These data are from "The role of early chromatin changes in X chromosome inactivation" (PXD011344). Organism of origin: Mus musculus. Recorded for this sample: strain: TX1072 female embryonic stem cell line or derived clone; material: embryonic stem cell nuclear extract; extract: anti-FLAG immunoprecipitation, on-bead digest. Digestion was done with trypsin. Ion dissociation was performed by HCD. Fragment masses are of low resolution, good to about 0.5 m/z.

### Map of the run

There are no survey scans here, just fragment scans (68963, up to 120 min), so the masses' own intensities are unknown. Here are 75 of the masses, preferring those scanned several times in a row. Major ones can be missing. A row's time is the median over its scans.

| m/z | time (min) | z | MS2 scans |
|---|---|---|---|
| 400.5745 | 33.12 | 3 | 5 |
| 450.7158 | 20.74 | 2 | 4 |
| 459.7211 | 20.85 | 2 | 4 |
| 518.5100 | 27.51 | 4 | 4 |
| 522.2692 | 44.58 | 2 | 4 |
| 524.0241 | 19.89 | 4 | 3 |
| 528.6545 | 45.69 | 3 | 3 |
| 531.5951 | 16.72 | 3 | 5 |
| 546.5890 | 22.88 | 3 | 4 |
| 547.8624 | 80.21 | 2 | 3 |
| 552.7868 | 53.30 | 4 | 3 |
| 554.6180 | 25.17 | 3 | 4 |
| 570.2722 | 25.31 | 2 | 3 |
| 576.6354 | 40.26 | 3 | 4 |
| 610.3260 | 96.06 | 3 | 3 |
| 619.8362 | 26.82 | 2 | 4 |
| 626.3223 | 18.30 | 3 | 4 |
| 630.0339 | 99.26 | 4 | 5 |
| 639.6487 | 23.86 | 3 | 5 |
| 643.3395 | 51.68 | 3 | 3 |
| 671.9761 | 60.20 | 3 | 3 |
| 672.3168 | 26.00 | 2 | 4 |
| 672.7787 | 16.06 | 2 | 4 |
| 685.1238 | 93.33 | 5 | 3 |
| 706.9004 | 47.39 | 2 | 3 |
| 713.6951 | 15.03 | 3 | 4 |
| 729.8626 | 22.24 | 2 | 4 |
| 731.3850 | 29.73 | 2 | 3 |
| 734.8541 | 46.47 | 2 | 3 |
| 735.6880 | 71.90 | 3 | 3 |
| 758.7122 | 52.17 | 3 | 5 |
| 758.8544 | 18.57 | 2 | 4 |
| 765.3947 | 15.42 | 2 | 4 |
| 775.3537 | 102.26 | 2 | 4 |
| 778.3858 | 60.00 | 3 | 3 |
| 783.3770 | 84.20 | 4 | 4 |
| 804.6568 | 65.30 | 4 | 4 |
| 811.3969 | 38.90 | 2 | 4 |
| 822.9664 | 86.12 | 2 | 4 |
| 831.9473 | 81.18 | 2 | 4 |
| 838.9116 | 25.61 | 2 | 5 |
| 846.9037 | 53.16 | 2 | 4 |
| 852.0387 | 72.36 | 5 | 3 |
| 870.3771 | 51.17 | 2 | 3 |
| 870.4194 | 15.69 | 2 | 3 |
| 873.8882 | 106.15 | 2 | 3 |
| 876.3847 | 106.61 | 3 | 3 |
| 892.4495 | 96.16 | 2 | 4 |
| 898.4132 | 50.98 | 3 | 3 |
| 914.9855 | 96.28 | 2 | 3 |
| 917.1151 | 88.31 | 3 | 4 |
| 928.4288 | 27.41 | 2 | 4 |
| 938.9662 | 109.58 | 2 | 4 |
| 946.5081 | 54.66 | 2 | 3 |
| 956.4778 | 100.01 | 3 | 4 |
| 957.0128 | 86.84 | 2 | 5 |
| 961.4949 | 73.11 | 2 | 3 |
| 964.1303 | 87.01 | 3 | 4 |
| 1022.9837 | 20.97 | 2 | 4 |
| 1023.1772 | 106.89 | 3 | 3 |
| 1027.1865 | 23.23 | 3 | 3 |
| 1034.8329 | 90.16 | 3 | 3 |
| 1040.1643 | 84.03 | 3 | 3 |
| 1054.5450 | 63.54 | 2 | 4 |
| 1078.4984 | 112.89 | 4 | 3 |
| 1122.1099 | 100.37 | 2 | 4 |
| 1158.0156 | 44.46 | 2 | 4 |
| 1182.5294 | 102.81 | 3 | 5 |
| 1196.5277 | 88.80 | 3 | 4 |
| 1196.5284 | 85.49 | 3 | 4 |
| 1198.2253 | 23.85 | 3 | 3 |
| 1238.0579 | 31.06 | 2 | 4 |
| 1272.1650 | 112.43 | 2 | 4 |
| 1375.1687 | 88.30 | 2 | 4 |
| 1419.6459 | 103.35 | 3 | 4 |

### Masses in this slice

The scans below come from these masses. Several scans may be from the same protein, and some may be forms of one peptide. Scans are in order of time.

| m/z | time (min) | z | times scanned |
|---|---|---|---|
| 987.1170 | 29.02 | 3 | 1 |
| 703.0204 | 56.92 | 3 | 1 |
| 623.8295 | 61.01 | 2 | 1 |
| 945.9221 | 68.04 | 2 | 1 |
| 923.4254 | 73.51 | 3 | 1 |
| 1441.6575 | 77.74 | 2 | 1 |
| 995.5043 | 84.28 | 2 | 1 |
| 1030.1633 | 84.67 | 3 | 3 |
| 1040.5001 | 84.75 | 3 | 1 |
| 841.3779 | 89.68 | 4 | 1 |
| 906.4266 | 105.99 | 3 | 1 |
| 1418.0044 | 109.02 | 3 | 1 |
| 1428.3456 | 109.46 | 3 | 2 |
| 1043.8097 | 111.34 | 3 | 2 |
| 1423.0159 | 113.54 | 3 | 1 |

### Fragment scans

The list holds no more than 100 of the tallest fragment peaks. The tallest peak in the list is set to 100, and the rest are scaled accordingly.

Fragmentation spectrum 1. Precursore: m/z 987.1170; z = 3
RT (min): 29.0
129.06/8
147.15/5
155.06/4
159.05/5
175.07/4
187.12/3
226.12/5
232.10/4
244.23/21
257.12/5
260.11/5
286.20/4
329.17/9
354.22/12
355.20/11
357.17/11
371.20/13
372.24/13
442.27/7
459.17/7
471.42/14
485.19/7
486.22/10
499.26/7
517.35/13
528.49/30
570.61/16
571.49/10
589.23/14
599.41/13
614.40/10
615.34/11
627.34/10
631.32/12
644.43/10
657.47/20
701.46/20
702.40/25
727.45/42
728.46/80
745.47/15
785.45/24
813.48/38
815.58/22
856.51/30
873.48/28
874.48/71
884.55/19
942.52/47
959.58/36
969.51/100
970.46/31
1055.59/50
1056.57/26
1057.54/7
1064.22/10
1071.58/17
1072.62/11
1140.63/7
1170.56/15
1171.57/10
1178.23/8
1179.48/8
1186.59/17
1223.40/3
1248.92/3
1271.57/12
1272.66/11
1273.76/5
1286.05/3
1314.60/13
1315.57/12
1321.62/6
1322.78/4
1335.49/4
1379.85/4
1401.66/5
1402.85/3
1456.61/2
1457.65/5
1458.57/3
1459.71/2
What each peak is:
728.46 y7
1055.59 y10
942.52 b8
813.48 b7
528.49 y10^2
1056.57 y10 13C
785.45 a7
244.23 y2
657.47 y6
1186.59 b10
1071.58 b9
1170.56 y11
471.42 y4
1314.60 b11
371.20 b3
599.41 a5
372.24 y3
1315.57 b11 13C
1271.57 y12
354.22 b3-17 or y3-18
1272.66 y12 13C
1072.62 b9 13C
627.34 b5
1171.57 y11 13C
329.17 y6^2
499.26 b4
1401.66 b12
1457.65 y14
226.12 y2-18
147.15 y1
1458.57 y14 13C
1402.85 b12 13C
Best match: RVDQQSVEEDQSTGETDPDDASVVQPK
Assignment confidence: high
Other contenders: none in contention
Protein: Zinc finger protein 654 (Znf654, Q9DAU9)

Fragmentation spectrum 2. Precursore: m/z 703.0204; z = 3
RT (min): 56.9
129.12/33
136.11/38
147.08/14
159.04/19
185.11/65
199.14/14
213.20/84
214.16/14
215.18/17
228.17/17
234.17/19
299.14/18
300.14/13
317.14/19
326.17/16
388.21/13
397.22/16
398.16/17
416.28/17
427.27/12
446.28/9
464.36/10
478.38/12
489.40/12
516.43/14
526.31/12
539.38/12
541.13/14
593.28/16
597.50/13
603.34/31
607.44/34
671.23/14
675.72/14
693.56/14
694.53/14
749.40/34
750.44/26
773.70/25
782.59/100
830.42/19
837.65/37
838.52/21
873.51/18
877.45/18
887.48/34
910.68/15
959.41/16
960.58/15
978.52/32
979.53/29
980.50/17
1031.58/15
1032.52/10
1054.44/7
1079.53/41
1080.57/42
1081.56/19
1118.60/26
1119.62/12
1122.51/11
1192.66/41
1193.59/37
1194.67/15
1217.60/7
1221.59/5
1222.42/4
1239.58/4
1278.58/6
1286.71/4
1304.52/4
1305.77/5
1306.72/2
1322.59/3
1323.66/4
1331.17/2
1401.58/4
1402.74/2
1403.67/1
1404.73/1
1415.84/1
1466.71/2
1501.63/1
What each peak is:
782.59 y15^2
837.65 y16-18^2
129.12 y1-18
1118.60 y10
159.04 b2
317.14 b4
299.14 b4-18
873.51 y7
228.17 b3-18
398.16 b5-18
416.28 b5
397.22 y3
1031.58 y9
147.08 y1
199.14 y3^2
388.21 a5
1119.62 y10 13C
526.31 b6-18
1032.52 y9 13C
1217.60 b14-17
1305.77 y12-17
1304.52 y12-18
1322.59 y12
1306.72 y12-17 13C
1466.71 y14
Best match: TGSAVQPGSGFSGTTDFIHLK
Assignment confidence: high
Other contenders: none in contention
Protein: Probable JmjC domain-containing histone demethylation protein 2C (Jmjd1c, Q69ZK6)

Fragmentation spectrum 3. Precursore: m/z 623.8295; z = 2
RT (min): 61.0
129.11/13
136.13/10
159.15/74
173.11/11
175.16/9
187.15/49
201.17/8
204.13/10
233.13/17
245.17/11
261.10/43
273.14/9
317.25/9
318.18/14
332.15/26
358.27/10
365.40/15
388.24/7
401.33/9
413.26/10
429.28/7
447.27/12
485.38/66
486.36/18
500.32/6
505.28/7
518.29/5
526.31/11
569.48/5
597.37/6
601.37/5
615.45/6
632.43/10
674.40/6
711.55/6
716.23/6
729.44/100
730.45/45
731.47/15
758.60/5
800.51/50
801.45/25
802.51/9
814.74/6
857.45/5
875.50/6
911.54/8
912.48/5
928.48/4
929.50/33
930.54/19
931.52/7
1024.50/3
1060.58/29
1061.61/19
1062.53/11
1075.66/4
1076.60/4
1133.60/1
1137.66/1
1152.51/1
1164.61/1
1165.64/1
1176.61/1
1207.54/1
What each peak is:
729.44 y7
159.15 a2
485.38 y5
800.51 y8
187.15 b2
730.45 y7 13C
929.50 y9
1060.58 y10
801.45 y8 13C
1061.61 y10 13C
486.36 y5 13C
365.40 y7^2
318.18 b3
129.11 y1-18
447.27 b4
204.13 y2
632.43 y6
317.25 y3
911.54 y9-18
429.28 b4-18
388.24 y4
500.32 b5-18
597.37 b6-18
711.55 y7-18
518.29 b5
Best match: SVMEAPFPALGK
Assignment confidence: high
Other contenders: none in contention
Protein: DENN domain-containing protein 2A (Dennd2a, Q8C4S8)

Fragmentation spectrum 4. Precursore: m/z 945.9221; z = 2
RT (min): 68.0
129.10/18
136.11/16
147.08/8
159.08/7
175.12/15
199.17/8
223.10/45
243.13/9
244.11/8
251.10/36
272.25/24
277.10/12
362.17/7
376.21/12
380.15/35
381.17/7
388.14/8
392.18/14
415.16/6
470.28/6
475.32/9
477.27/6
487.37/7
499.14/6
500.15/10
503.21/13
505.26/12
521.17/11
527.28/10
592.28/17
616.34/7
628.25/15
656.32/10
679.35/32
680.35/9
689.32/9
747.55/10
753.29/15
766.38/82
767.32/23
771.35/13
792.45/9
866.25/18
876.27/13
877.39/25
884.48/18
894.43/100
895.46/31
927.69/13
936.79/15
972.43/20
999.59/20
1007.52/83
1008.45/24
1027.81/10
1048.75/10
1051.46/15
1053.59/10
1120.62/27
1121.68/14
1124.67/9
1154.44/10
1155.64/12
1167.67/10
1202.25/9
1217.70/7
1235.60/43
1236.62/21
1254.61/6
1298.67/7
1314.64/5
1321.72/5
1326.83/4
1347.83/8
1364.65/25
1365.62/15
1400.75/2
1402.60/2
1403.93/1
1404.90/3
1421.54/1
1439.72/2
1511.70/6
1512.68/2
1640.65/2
What each peak is:
894.43 y8
1007.52 y9
766.38 y7
223.10 a2
1235.60 y11
251.10 b2
380.15 b3
679.35 y6
895.46 y8 13C
1120.62 y10
877.39 y8-17
1364.65 y12
1008.45 y9 13C
767.32 y7 13C
1236.62 y11 13C
884.48 b7
592.28 y5
136.11 Y immonium
1365.62 y12 13C
628.25 a5
753.29 b6-18
175.12 y1
936.79 p-18^2
1121.68 y10 13C
771.35 b6
376.21 y3
505.26 y4
656.32 b5
527.28 b4
747.55 y13-18^2
680.35 y6 13C
1217.70 y11-18
487.37 y4-18
362.17 b3-18
381.17 b3 13C
499.14 a4
1511.70 y13
1512.68 y13 13C
Best match: SYEFEDLLQSSSENSR
Assignment confidence: high
Other contenders: none in contention
Protein: DENN domain-containing protein 2A (Dennd2a, Q8C4S8)

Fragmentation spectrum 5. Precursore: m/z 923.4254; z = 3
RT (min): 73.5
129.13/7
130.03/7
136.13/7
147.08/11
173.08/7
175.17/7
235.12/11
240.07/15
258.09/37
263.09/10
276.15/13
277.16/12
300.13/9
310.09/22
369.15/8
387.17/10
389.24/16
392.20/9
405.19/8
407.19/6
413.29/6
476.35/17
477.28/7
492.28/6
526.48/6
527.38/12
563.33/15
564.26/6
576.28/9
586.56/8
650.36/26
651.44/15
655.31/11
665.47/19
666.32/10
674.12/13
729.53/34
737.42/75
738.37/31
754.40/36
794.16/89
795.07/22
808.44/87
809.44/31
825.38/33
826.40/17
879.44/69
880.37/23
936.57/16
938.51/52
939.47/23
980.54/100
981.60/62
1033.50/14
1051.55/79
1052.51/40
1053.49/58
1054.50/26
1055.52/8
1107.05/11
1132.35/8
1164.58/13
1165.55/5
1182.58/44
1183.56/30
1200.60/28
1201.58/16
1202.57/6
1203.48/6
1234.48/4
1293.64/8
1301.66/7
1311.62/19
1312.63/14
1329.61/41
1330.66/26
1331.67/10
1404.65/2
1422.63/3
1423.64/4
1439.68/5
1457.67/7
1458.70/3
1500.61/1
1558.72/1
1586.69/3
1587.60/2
What each peak is: no ion series assigned
Best match: not identified

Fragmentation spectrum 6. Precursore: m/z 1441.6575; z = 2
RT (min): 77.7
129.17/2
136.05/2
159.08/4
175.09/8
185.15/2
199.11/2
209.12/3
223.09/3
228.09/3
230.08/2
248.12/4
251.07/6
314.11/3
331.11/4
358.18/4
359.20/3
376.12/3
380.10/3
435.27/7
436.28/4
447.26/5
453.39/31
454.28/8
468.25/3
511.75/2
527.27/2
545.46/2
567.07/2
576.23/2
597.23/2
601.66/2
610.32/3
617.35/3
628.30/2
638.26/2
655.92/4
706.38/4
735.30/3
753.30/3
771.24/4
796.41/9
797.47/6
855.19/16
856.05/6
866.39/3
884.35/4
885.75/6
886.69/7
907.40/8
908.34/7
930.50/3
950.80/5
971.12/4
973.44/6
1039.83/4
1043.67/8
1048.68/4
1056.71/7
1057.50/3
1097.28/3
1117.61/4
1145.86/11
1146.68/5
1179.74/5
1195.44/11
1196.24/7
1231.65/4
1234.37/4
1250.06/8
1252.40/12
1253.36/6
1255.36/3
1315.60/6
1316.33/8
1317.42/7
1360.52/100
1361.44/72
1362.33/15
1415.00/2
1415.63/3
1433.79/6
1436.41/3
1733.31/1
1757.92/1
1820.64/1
Against scan 4, this peptide measures about 991.47 Da heavier. Recurring here: that scan's b2, b3, b4, b6 and b7.
What each peak is:
1252.40 y21^2
1195.44 b10-17
796.41 y6
1316.33 y22^2
1196.24 b10-17 13C
1056.71 y18^2
251.07 b2
797.47 y6 13C
447.26 y4
884.35 b7
248.12 y2
771.24 b6
358.18 y3-18
159.08 W immonium
866.39 b7-18
753.30 b6-18
223.09 a2
380.10 b3
610.32 y5
376.12 y3
638.26 b5-18
230.08 y2-18
129.17 y1-18
628.30 a5
527.27 b4
136.05 Y immonium
Best match: SYEFEDLLQSSSENSRVDWYAQTK
Assignment confidence: high
Other contenders: none in contention
Protein: DENN domain-containing protein 2A (Dennd2a, Q8C4S8)

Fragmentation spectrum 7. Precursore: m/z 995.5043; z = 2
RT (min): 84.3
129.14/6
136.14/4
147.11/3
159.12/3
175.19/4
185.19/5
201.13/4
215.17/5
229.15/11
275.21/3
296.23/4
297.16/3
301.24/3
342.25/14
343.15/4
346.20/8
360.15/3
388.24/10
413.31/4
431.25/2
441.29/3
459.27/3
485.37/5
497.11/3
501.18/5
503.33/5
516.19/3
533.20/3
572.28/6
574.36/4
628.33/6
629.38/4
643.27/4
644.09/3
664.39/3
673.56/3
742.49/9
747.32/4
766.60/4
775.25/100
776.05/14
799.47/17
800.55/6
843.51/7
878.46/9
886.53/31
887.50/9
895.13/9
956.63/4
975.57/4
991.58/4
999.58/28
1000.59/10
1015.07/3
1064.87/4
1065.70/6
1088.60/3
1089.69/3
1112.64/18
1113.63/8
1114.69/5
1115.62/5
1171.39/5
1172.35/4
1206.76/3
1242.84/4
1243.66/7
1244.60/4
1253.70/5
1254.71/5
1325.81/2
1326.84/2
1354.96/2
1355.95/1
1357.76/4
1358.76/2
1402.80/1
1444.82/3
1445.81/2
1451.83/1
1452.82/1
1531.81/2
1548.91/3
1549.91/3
What each peak is:
886.53 y10
999.58 y11
1112.64 y12
799.47 y9
388.24 y4
1000.59 y11 13C
887.50 y10 13C
878.46 b8
742.49 y8
1113.63 y12 13C
346.20 b3
1243.66 y13
628.33 y7-17
800.55 y9 13C
129.14 y1-18
503.33 y5
215.17 b2
485.37 y5-18
991.58 b9
747.32 b7
1357.76 y14
766.60 y16^2
1244.60 y13 13C
574.36 y6
201.13 y2-17
629.38 y7-17 13C
441.29 b4-18
275.21 y3
1444.82 y15
147.11 y1
459.27 b4
431.25 a4
1531.81 y16
1358.76 y14 13C
1445.81 y15 13C
Best match: VDMLSSNMIISGPAADLGAK
Assignment confidence: high
Other contenders: none in contention
Protein: DENN domain-containing protein 2A (Dennd2a, Q8C4S8)

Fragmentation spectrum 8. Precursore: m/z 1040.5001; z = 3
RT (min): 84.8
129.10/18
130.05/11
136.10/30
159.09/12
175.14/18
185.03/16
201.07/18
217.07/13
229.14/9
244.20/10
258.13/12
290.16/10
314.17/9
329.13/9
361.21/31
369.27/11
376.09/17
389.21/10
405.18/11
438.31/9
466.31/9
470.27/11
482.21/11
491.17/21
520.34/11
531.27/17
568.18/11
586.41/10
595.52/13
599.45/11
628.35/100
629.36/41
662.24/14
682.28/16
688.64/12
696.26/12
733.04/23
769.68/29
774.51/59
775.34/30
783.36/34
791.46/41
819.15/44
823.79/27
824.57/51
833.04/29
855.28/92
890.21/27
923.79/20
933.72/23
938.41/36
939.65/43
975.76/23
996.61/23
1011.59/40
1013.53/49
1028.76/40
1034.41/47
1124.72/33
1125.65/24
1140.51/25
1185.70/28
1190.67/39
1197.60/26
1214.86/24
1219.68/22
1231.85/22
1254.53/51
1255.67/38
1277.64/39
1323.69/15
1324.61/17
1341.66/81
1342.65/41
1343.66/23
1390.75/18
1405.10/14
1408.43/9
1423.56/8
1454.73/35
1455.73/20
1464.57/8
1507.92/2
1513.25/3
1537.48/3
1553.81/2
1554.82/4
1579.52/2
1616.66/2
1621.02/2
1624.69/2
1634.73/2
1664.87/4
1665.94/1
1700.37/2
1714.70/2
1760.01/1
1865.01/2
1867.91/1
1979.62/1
What each peak is: no ion series assigned
Best match: unassigned

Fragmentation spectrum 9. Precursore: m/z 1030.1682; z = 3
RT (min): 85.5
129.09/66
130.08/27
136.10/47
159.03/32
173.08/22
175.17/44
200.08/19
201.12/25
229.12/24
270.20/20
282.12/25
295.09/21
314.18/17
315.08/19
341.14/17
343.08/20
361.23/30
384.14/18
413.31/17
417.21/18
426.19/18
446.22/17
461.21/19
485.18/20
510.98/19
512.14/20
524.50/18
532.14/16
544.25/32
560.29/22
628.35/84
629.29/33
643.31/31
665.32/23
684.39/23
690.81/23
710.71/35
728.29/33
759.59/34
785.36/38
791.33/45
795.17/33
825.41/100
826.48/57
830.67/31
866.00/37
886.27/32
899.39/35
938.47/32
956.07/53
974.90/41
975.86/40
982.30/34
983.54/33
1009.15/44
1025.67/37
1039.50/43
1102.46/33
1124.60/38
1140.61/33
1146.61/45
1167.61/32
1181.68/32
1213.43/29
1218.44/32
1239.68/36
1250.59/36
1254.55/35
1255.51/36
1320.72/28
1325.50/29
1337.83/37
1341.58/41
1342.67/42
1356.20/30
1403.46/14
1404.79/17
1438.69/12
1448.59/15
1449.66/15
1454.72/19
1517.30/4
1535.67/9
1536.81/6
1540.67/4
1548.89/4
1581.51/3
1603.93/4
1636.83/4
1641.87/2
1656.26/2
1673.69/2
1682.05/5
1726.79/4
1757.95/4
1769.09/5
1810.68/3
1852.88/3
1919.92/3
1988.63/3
What each peak is:
628.35 y6
136.10 Y immonium
791.33 y7
175.17 y1
1039.50 y9
1342.67 y13 13C
1341.58 y13
974.90 b18^2
1254.55 y12
1140.61 y10
728.29 y14^2
629.29 y6 13C
938.47 y8
361.23 y3
201.12 b2-18
560.29 b5
343.08 y3-18
315.08 b3-17 or y6^2
1454.72 y14
314.18 b3-18
532.14 a5
1448.59 b27-18^2 or b27-17^2
1852.88 y18
1919.92 a18
Best match: CDIDIRKDLYANNVLSGGTTM[+15.9949]YPGIADR via the M+1 peak
Assignment confidence: medium
Other contenders: CDIDIRKDLYANN[+0.9840]VLSGGTTM[+15.9949]YPGIADR [very low]; CDIDIRKDLYAN[+0.9840]NVLSGGTTM[+15.9949]YPGIADR [very low]
Protein: Actin, alpha cardiac muscle 1 (Actc1, P68033) (or a close relative)

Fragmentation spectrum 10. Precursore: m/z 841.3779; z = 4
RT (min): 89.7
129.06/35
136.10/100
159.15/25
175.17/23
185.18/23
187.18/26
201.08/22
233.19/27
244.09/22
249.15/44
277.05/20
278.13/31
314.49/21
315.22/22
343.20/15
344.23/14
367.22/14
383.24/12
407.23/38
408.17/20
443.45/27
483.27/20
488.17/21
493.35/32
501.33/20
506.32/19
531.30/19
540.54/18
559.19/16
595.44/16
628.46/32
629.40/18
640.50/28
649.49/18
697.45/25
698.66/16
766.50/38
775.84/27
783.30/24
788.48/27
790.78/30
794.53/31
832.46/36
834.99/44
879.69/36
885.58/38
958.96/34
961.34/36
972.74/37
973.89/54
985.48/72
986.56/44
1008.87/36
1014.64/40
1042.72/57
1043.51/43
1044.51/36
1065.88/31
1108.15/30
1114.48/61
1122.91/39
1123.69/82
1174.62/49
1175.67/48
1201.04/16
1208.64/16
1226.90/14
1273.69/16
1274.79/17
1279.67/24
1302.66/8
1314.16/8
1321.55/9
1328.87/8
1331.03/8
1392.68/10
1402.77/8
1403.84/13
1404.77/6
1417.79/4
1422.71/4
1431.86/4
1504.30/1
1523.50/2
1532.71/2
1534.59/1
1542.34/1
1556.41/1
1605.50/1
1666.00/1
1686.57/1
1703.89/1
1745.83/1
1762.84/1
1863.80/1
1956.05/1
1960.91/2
What each peak is:
136.10 Y immonium
1042.72 y19^2
1174.62 y10
766.50 y6
129.06 y1-18
278.13 y2
790.78 b15^2
640.50 b12^2
788.48 b8
1279.67 b12
185.18 b2
244.09 a3
315.22 a4
488.17 y4-18
506.32 y4
540.54 b10^2
343.20 b4
1302.66 y12
1431.86 y13
1523.50 b14
Best match: SPSAGKLM[+15.9949]QYTVEDGDHVEAGSSYAEMEVMK
Assignment confidence: fairly high
Other contenders: none in contention
Protein: Acetyl-CoA carboxylase 2 (Acacb, E9Q4Z2)

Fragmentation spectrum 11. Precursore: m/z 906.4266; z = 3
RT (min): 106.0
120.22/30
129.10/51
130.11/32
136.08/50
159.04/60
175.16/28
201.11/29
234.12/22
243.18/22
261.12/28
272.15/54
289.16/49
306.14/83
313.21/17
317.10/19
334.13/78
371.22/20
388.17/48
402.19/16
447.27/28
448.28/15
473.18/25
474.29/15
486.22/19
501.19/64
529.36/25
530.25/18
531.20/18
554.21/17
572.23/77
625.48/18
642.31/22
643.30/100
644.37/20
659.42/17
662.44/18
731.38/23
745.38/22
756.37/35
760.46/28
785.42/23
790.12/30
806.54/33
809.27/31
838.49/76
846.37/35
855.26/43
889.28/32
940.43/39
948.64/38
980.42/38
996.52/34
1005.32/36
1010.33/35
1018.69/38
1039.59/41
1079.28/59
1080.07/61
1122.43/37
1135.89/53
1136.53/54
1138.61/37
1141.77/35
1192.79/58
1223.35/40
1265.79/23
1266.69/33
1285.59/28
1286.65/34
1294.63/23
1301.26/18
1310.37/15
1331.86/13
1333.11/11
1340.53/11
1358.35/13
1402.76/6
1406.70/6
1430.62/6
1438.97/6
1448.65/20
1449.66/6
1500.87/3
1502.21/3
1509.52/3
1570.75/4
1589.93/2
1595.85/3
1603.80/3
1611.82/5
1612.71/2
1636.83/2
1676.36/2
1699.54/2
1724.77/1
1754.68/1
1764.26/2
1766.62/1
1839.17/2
What each peak is:
643.30 y10^2
306.14 a2
334.13 b2
159.04 W immonium
1079.28 y17^2
1192.79 y19^2
272.15 y2
1135.89 y18^2
136.08 Y immonium
855.26 b13^2
1223.35 b19^2
1138.61 y9
846.37 y7
806.54 y12^2
120.22 F immonium
201.11 y3^2
175.16 y1
447.27 b3
1285.59 y10
529.36 y4
745.38 y6
1448.65 y11
1449.66 y11 13C
1430.62 y11-18
1611.82 y12
1612.71 y12 13C
1724.77 y13
Best match: WFILTDNCLYYFEYTTDKEPR
Assignment confidence: high
Other contenders: none in contention
Protein: Cytohesin-2 (Cyth2, P63034) (or a close relative)

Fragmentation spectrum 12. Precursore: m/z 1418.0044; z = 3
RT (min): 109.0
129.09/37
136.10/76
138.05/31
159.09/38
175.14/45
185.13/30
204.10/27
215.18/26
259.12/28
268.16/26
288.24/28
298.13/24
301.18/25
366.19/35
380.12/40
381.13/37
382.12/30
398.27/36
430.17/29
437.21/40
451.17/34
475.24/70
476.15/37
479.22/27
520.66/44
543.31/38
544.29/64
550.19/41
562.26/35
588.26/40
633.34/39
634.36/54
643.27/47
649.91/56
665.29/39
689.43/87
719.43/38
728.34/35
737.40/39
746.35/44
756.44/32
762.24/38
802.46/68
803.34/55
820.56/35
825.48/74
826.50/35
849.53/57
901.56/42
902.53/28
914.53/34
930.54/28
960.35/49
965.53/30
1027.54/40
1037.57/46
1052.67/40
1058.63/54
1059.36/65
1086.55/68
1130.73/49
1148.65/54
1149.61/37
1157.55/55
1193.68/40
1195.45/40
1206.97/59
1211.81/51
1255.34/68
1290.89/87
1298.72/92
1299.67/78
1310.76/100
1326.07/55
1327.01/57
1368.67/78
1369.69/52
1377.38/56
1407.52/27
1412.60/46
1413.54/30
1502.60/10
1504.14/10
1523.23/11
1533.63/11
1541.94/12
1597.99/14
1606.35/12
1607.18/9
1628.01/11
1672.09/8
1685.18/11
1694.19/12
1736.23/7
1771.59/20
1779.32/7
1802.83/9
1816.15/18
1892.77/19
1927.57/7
What each peak is:
1298.72 y12
689.43 y6
1290.89 y24^2
1299.67 y12 13C
136.10 Y immonium
475.24 y4
1086.55 y10
1255.34 y23^2
802.46 y7
649.91 y12^2 or b11^2
1326.07 y25^2
1211.81 y22^2
1037.57 b20-18^2
175.14 y1
901.56 y8
550.19 b5
588.26 y5
380.12 b3
902.53 y8 13C
479.22 b4
1802.83 a17
Best match: LCYVALDFEN[+0.9840]EMATAASSSSLEKSYELPDGQVITIGNER
Assignment confidence: medium
Other contenders: LCYVALDFENEMATAASSSSLEKSYELPDGQVITIGNER via the M+1 peak [very low]
Protein: Actin, alpha cardiac muscle 1 (Actc1, P68033) (or a close relative)

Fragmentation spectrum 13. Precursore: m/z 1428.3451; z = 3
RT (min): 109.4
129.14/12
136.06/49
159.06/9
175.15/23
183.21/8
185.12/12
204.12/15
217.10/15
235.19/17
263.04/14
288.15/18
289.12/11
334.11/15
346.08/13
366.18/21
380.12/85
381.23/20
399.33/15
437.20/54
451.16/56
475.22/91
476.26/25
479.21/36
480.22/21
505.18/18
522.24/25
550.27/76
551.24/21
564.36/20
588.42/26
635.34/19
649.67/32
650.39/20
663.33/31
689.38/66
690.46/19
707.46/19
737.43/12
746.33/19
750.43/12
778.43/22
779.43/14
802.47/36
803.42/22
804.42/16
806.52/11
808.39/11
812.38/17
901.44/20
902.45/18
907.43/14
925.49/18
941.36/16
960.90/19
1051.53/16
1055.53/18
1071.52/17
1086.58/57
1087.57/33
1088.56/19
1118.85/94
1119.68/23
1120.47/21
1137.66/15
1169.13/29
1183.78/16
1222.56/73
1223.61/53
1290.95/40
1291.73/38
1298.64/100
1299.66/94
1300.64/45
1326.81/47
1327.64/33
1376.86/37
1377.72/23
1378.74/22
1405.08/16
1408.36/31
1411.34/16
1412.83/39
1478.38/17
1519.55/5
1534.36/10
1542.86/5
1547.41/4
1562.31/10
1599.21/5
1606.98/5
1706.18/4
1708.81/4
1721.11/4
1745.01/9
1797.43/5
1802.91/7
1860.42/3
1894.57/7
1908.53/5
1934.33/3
What each peak is:
1298.64 y12
1118.85 b21^2
1299.66 y12 13C
475.22 y4
380.12 b3
550.27 b5
689.38 y6
1086.58 y10
451.16 y8^2 or a4
136.06 Y immonium
1290.95 y24^2 or b24^2
1376.86 y26^2
802.47 y7
479.21 b4
1087.57 y10 13C
663.33 b6
588.42 y5
522.24 a5
476.26 y4 13C
175.15 y1
803.42 y7 13C
778.43 b7
551.24 b5 13C
901.44 y8
381.23 b3 13C
635.34 a6
690.46 y6 13C
925.49 b8
217.10 b2
907.43 b8-18
750.43 y20^3 or a7
808.39 y22^3
1606.98 y30-17^2
1599.21 b29^2
Best match: LCYVALDFENEM[+31.9898]ATAASSSSLEKSYELPDGQVITIGNER
Assignment confidence: very low
Other contenders: none in contention
Protein: Actin, alpha cardiac muscle 1 (Actc1, P68033) (or a close relative), if the peptide is right

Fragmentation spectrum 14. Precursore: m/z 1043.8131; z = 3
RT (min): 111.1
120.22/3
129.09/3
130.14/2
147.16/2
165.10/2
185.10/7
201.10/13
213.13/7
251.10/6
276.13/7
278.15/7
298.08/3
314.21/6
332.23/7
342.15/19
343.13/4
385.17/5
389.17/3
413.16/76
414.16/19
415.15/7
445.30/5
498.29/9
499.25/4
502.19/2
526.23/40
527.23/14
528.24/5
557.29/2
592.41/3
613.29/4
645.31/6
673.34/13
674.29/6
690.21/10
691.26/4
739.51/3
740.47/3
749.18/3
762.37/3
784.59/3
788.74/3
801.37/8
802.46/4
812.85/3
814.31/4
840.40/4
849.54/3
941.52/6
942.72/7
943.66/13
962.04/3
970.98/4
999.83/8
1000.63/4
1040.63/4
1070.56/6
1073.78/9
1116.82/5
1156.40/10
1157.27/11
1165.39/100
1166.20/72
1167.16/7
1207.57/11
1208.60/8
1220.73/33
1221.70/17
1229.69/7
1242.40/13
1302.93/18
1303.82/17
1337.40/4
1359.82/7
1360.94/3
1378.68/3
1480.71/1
What each peak is: no ion series assigned
Best match: unidentified

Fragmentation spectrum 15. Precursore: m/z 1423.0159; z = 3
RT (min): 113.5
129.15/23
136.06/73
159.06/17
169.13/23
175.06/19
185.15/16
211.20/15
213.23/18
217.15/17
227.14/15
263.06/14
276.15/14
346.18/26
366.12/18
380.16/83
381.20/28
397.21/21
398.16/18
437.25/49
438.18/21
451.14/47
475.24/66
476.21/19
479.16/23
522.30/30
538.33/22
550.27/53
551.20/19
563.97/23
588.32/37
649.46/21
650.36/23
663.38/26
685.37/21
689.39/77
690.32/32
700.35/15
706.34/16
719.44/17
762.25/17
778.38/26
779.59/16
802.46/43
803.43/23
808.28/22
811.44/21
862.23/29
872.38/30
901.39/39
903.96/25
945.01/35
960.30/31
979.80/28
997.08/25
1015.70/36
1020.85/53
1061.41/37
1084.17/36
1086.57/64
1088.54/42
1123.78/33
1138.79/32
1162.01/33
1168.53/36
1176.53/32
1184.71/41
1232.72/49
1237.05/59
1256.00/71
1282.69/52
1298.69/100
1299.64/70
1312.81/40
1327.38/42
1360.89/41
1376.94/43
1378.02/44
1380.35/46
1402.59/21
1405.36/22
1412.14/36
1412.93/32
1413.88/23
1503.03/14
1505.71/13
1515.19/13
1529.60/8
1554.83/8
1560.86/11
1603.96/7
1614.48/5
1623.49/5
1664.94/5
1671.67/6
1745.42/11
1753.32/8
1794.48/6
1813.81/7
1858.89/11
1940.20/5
What each peak is:
1298.69 y12
380.16 b3
689.39 y6
136.06 Y immonium
1299.64 y12 13C
475.24 y4
1086.57 y10
550.27 b5
1282.69 b24^2
802.46 y7
1376.94 y26^2
901.39 y8
588.32 y5
1412.14 y27^2
1168.53 b10
690.32 y6 13C
960.30 y17^2
522.30 a5
381.20 b3 13C
778.38 b7
663.38 b6
803.43 y7 13C
479.16 b4
808.28 y22^3
649.46 b11^2
175.06 y1
476.21 y4 13C
551.20 b5 13C
217.15 b2
706.34 y13^2
1745.42 y32^2
1671.67 y31^2
Best match: LCYVALDFENEM[+15.9949]ATAASSSSLEKSYELPDGQVITIGNER
Assignment confidence: fairly high
Other contenders: none in contention
Protein: Actin, alpha cardiac muscle 1 (Actc1, P68033) (or a close relative)

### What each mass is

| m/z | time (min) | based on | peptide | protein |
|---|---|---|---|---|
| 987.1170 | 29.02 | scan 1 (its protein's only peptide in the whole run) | RVDQQSVEEDQSTGETDPDDASVVQPK | Znf654 (rests on one peptide) |
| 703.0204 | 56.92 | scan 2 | TGSAVQPGSGFSGTTDFIHLK | Jmjd1c |
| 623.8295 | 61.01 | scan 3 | SVMEAPFPALGK | Dennd2a |
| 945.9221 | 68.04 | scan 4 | SYEFEDLLQSSSENSR | Dennd2a |
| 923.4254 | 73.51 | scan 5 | unknown | - |
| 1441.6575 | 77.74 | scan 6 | SYEFEDLLQSSSENSRVDWYAQTK | Dennd2a |
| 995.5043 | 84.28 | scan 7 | VDMLSSNMIISGPAADLGAK | Dennd2a |
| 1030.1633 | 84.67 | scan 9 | CDIDIRKDLYANNVLSGGTTM[+15.9949]YPGIADR via the M+1 peak (uncertain) | Actc1 (or a close relative) |
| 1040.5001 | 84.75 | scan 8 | unknown | - |
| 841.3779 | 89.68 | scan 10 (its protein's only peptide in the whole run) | SPSAGKLM[+15.9949]QYTVEDGDHVEAGSSYAEMEVMK | Acacb (rests on one peptide) |
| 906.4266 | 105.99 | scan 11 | WFILTDNCLYYFEYTTDKEPR | Cyth2 (or a close relative) |
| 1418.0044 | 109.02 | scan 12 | LCYVALDFEN[+0.9840]EMATAASSSSLEKSYELPDGQVITIGNER (uncertain) | Actc1 (or a close relative) |
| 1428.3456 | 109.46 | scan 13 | LCYVALDFENEM[+31.9898]ATAASSSSLEKSYELPDGQVITIGNER (only a guess) | Actc1 (or a close relative), if the peptide is right |
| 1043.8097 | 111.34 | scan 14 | unknown | - |
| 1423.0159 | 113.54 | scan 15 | LCYVALDFENEM[+15.9949]ATAASSSSLEKSYELPDGQVITIGNER | Actc1 (or a close relative) |

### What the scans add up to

- Scans 3, 4, 6 and 7: 4 peptides of DENN domain-containing protein 2A (Dennd2a, Q8C4S8). These scans cover residues 6-25, 327-350 and 694-705 of its 1000 residues.
- Scans 9, 12 and 15: 2 peptides of Actin, alpha cardiac muscle 1 (Actc1, P68033). These scans cover residues 218-256 and 287-314 of its 377 residues. Each could also come from a close relative. Scan 13 may belong here too.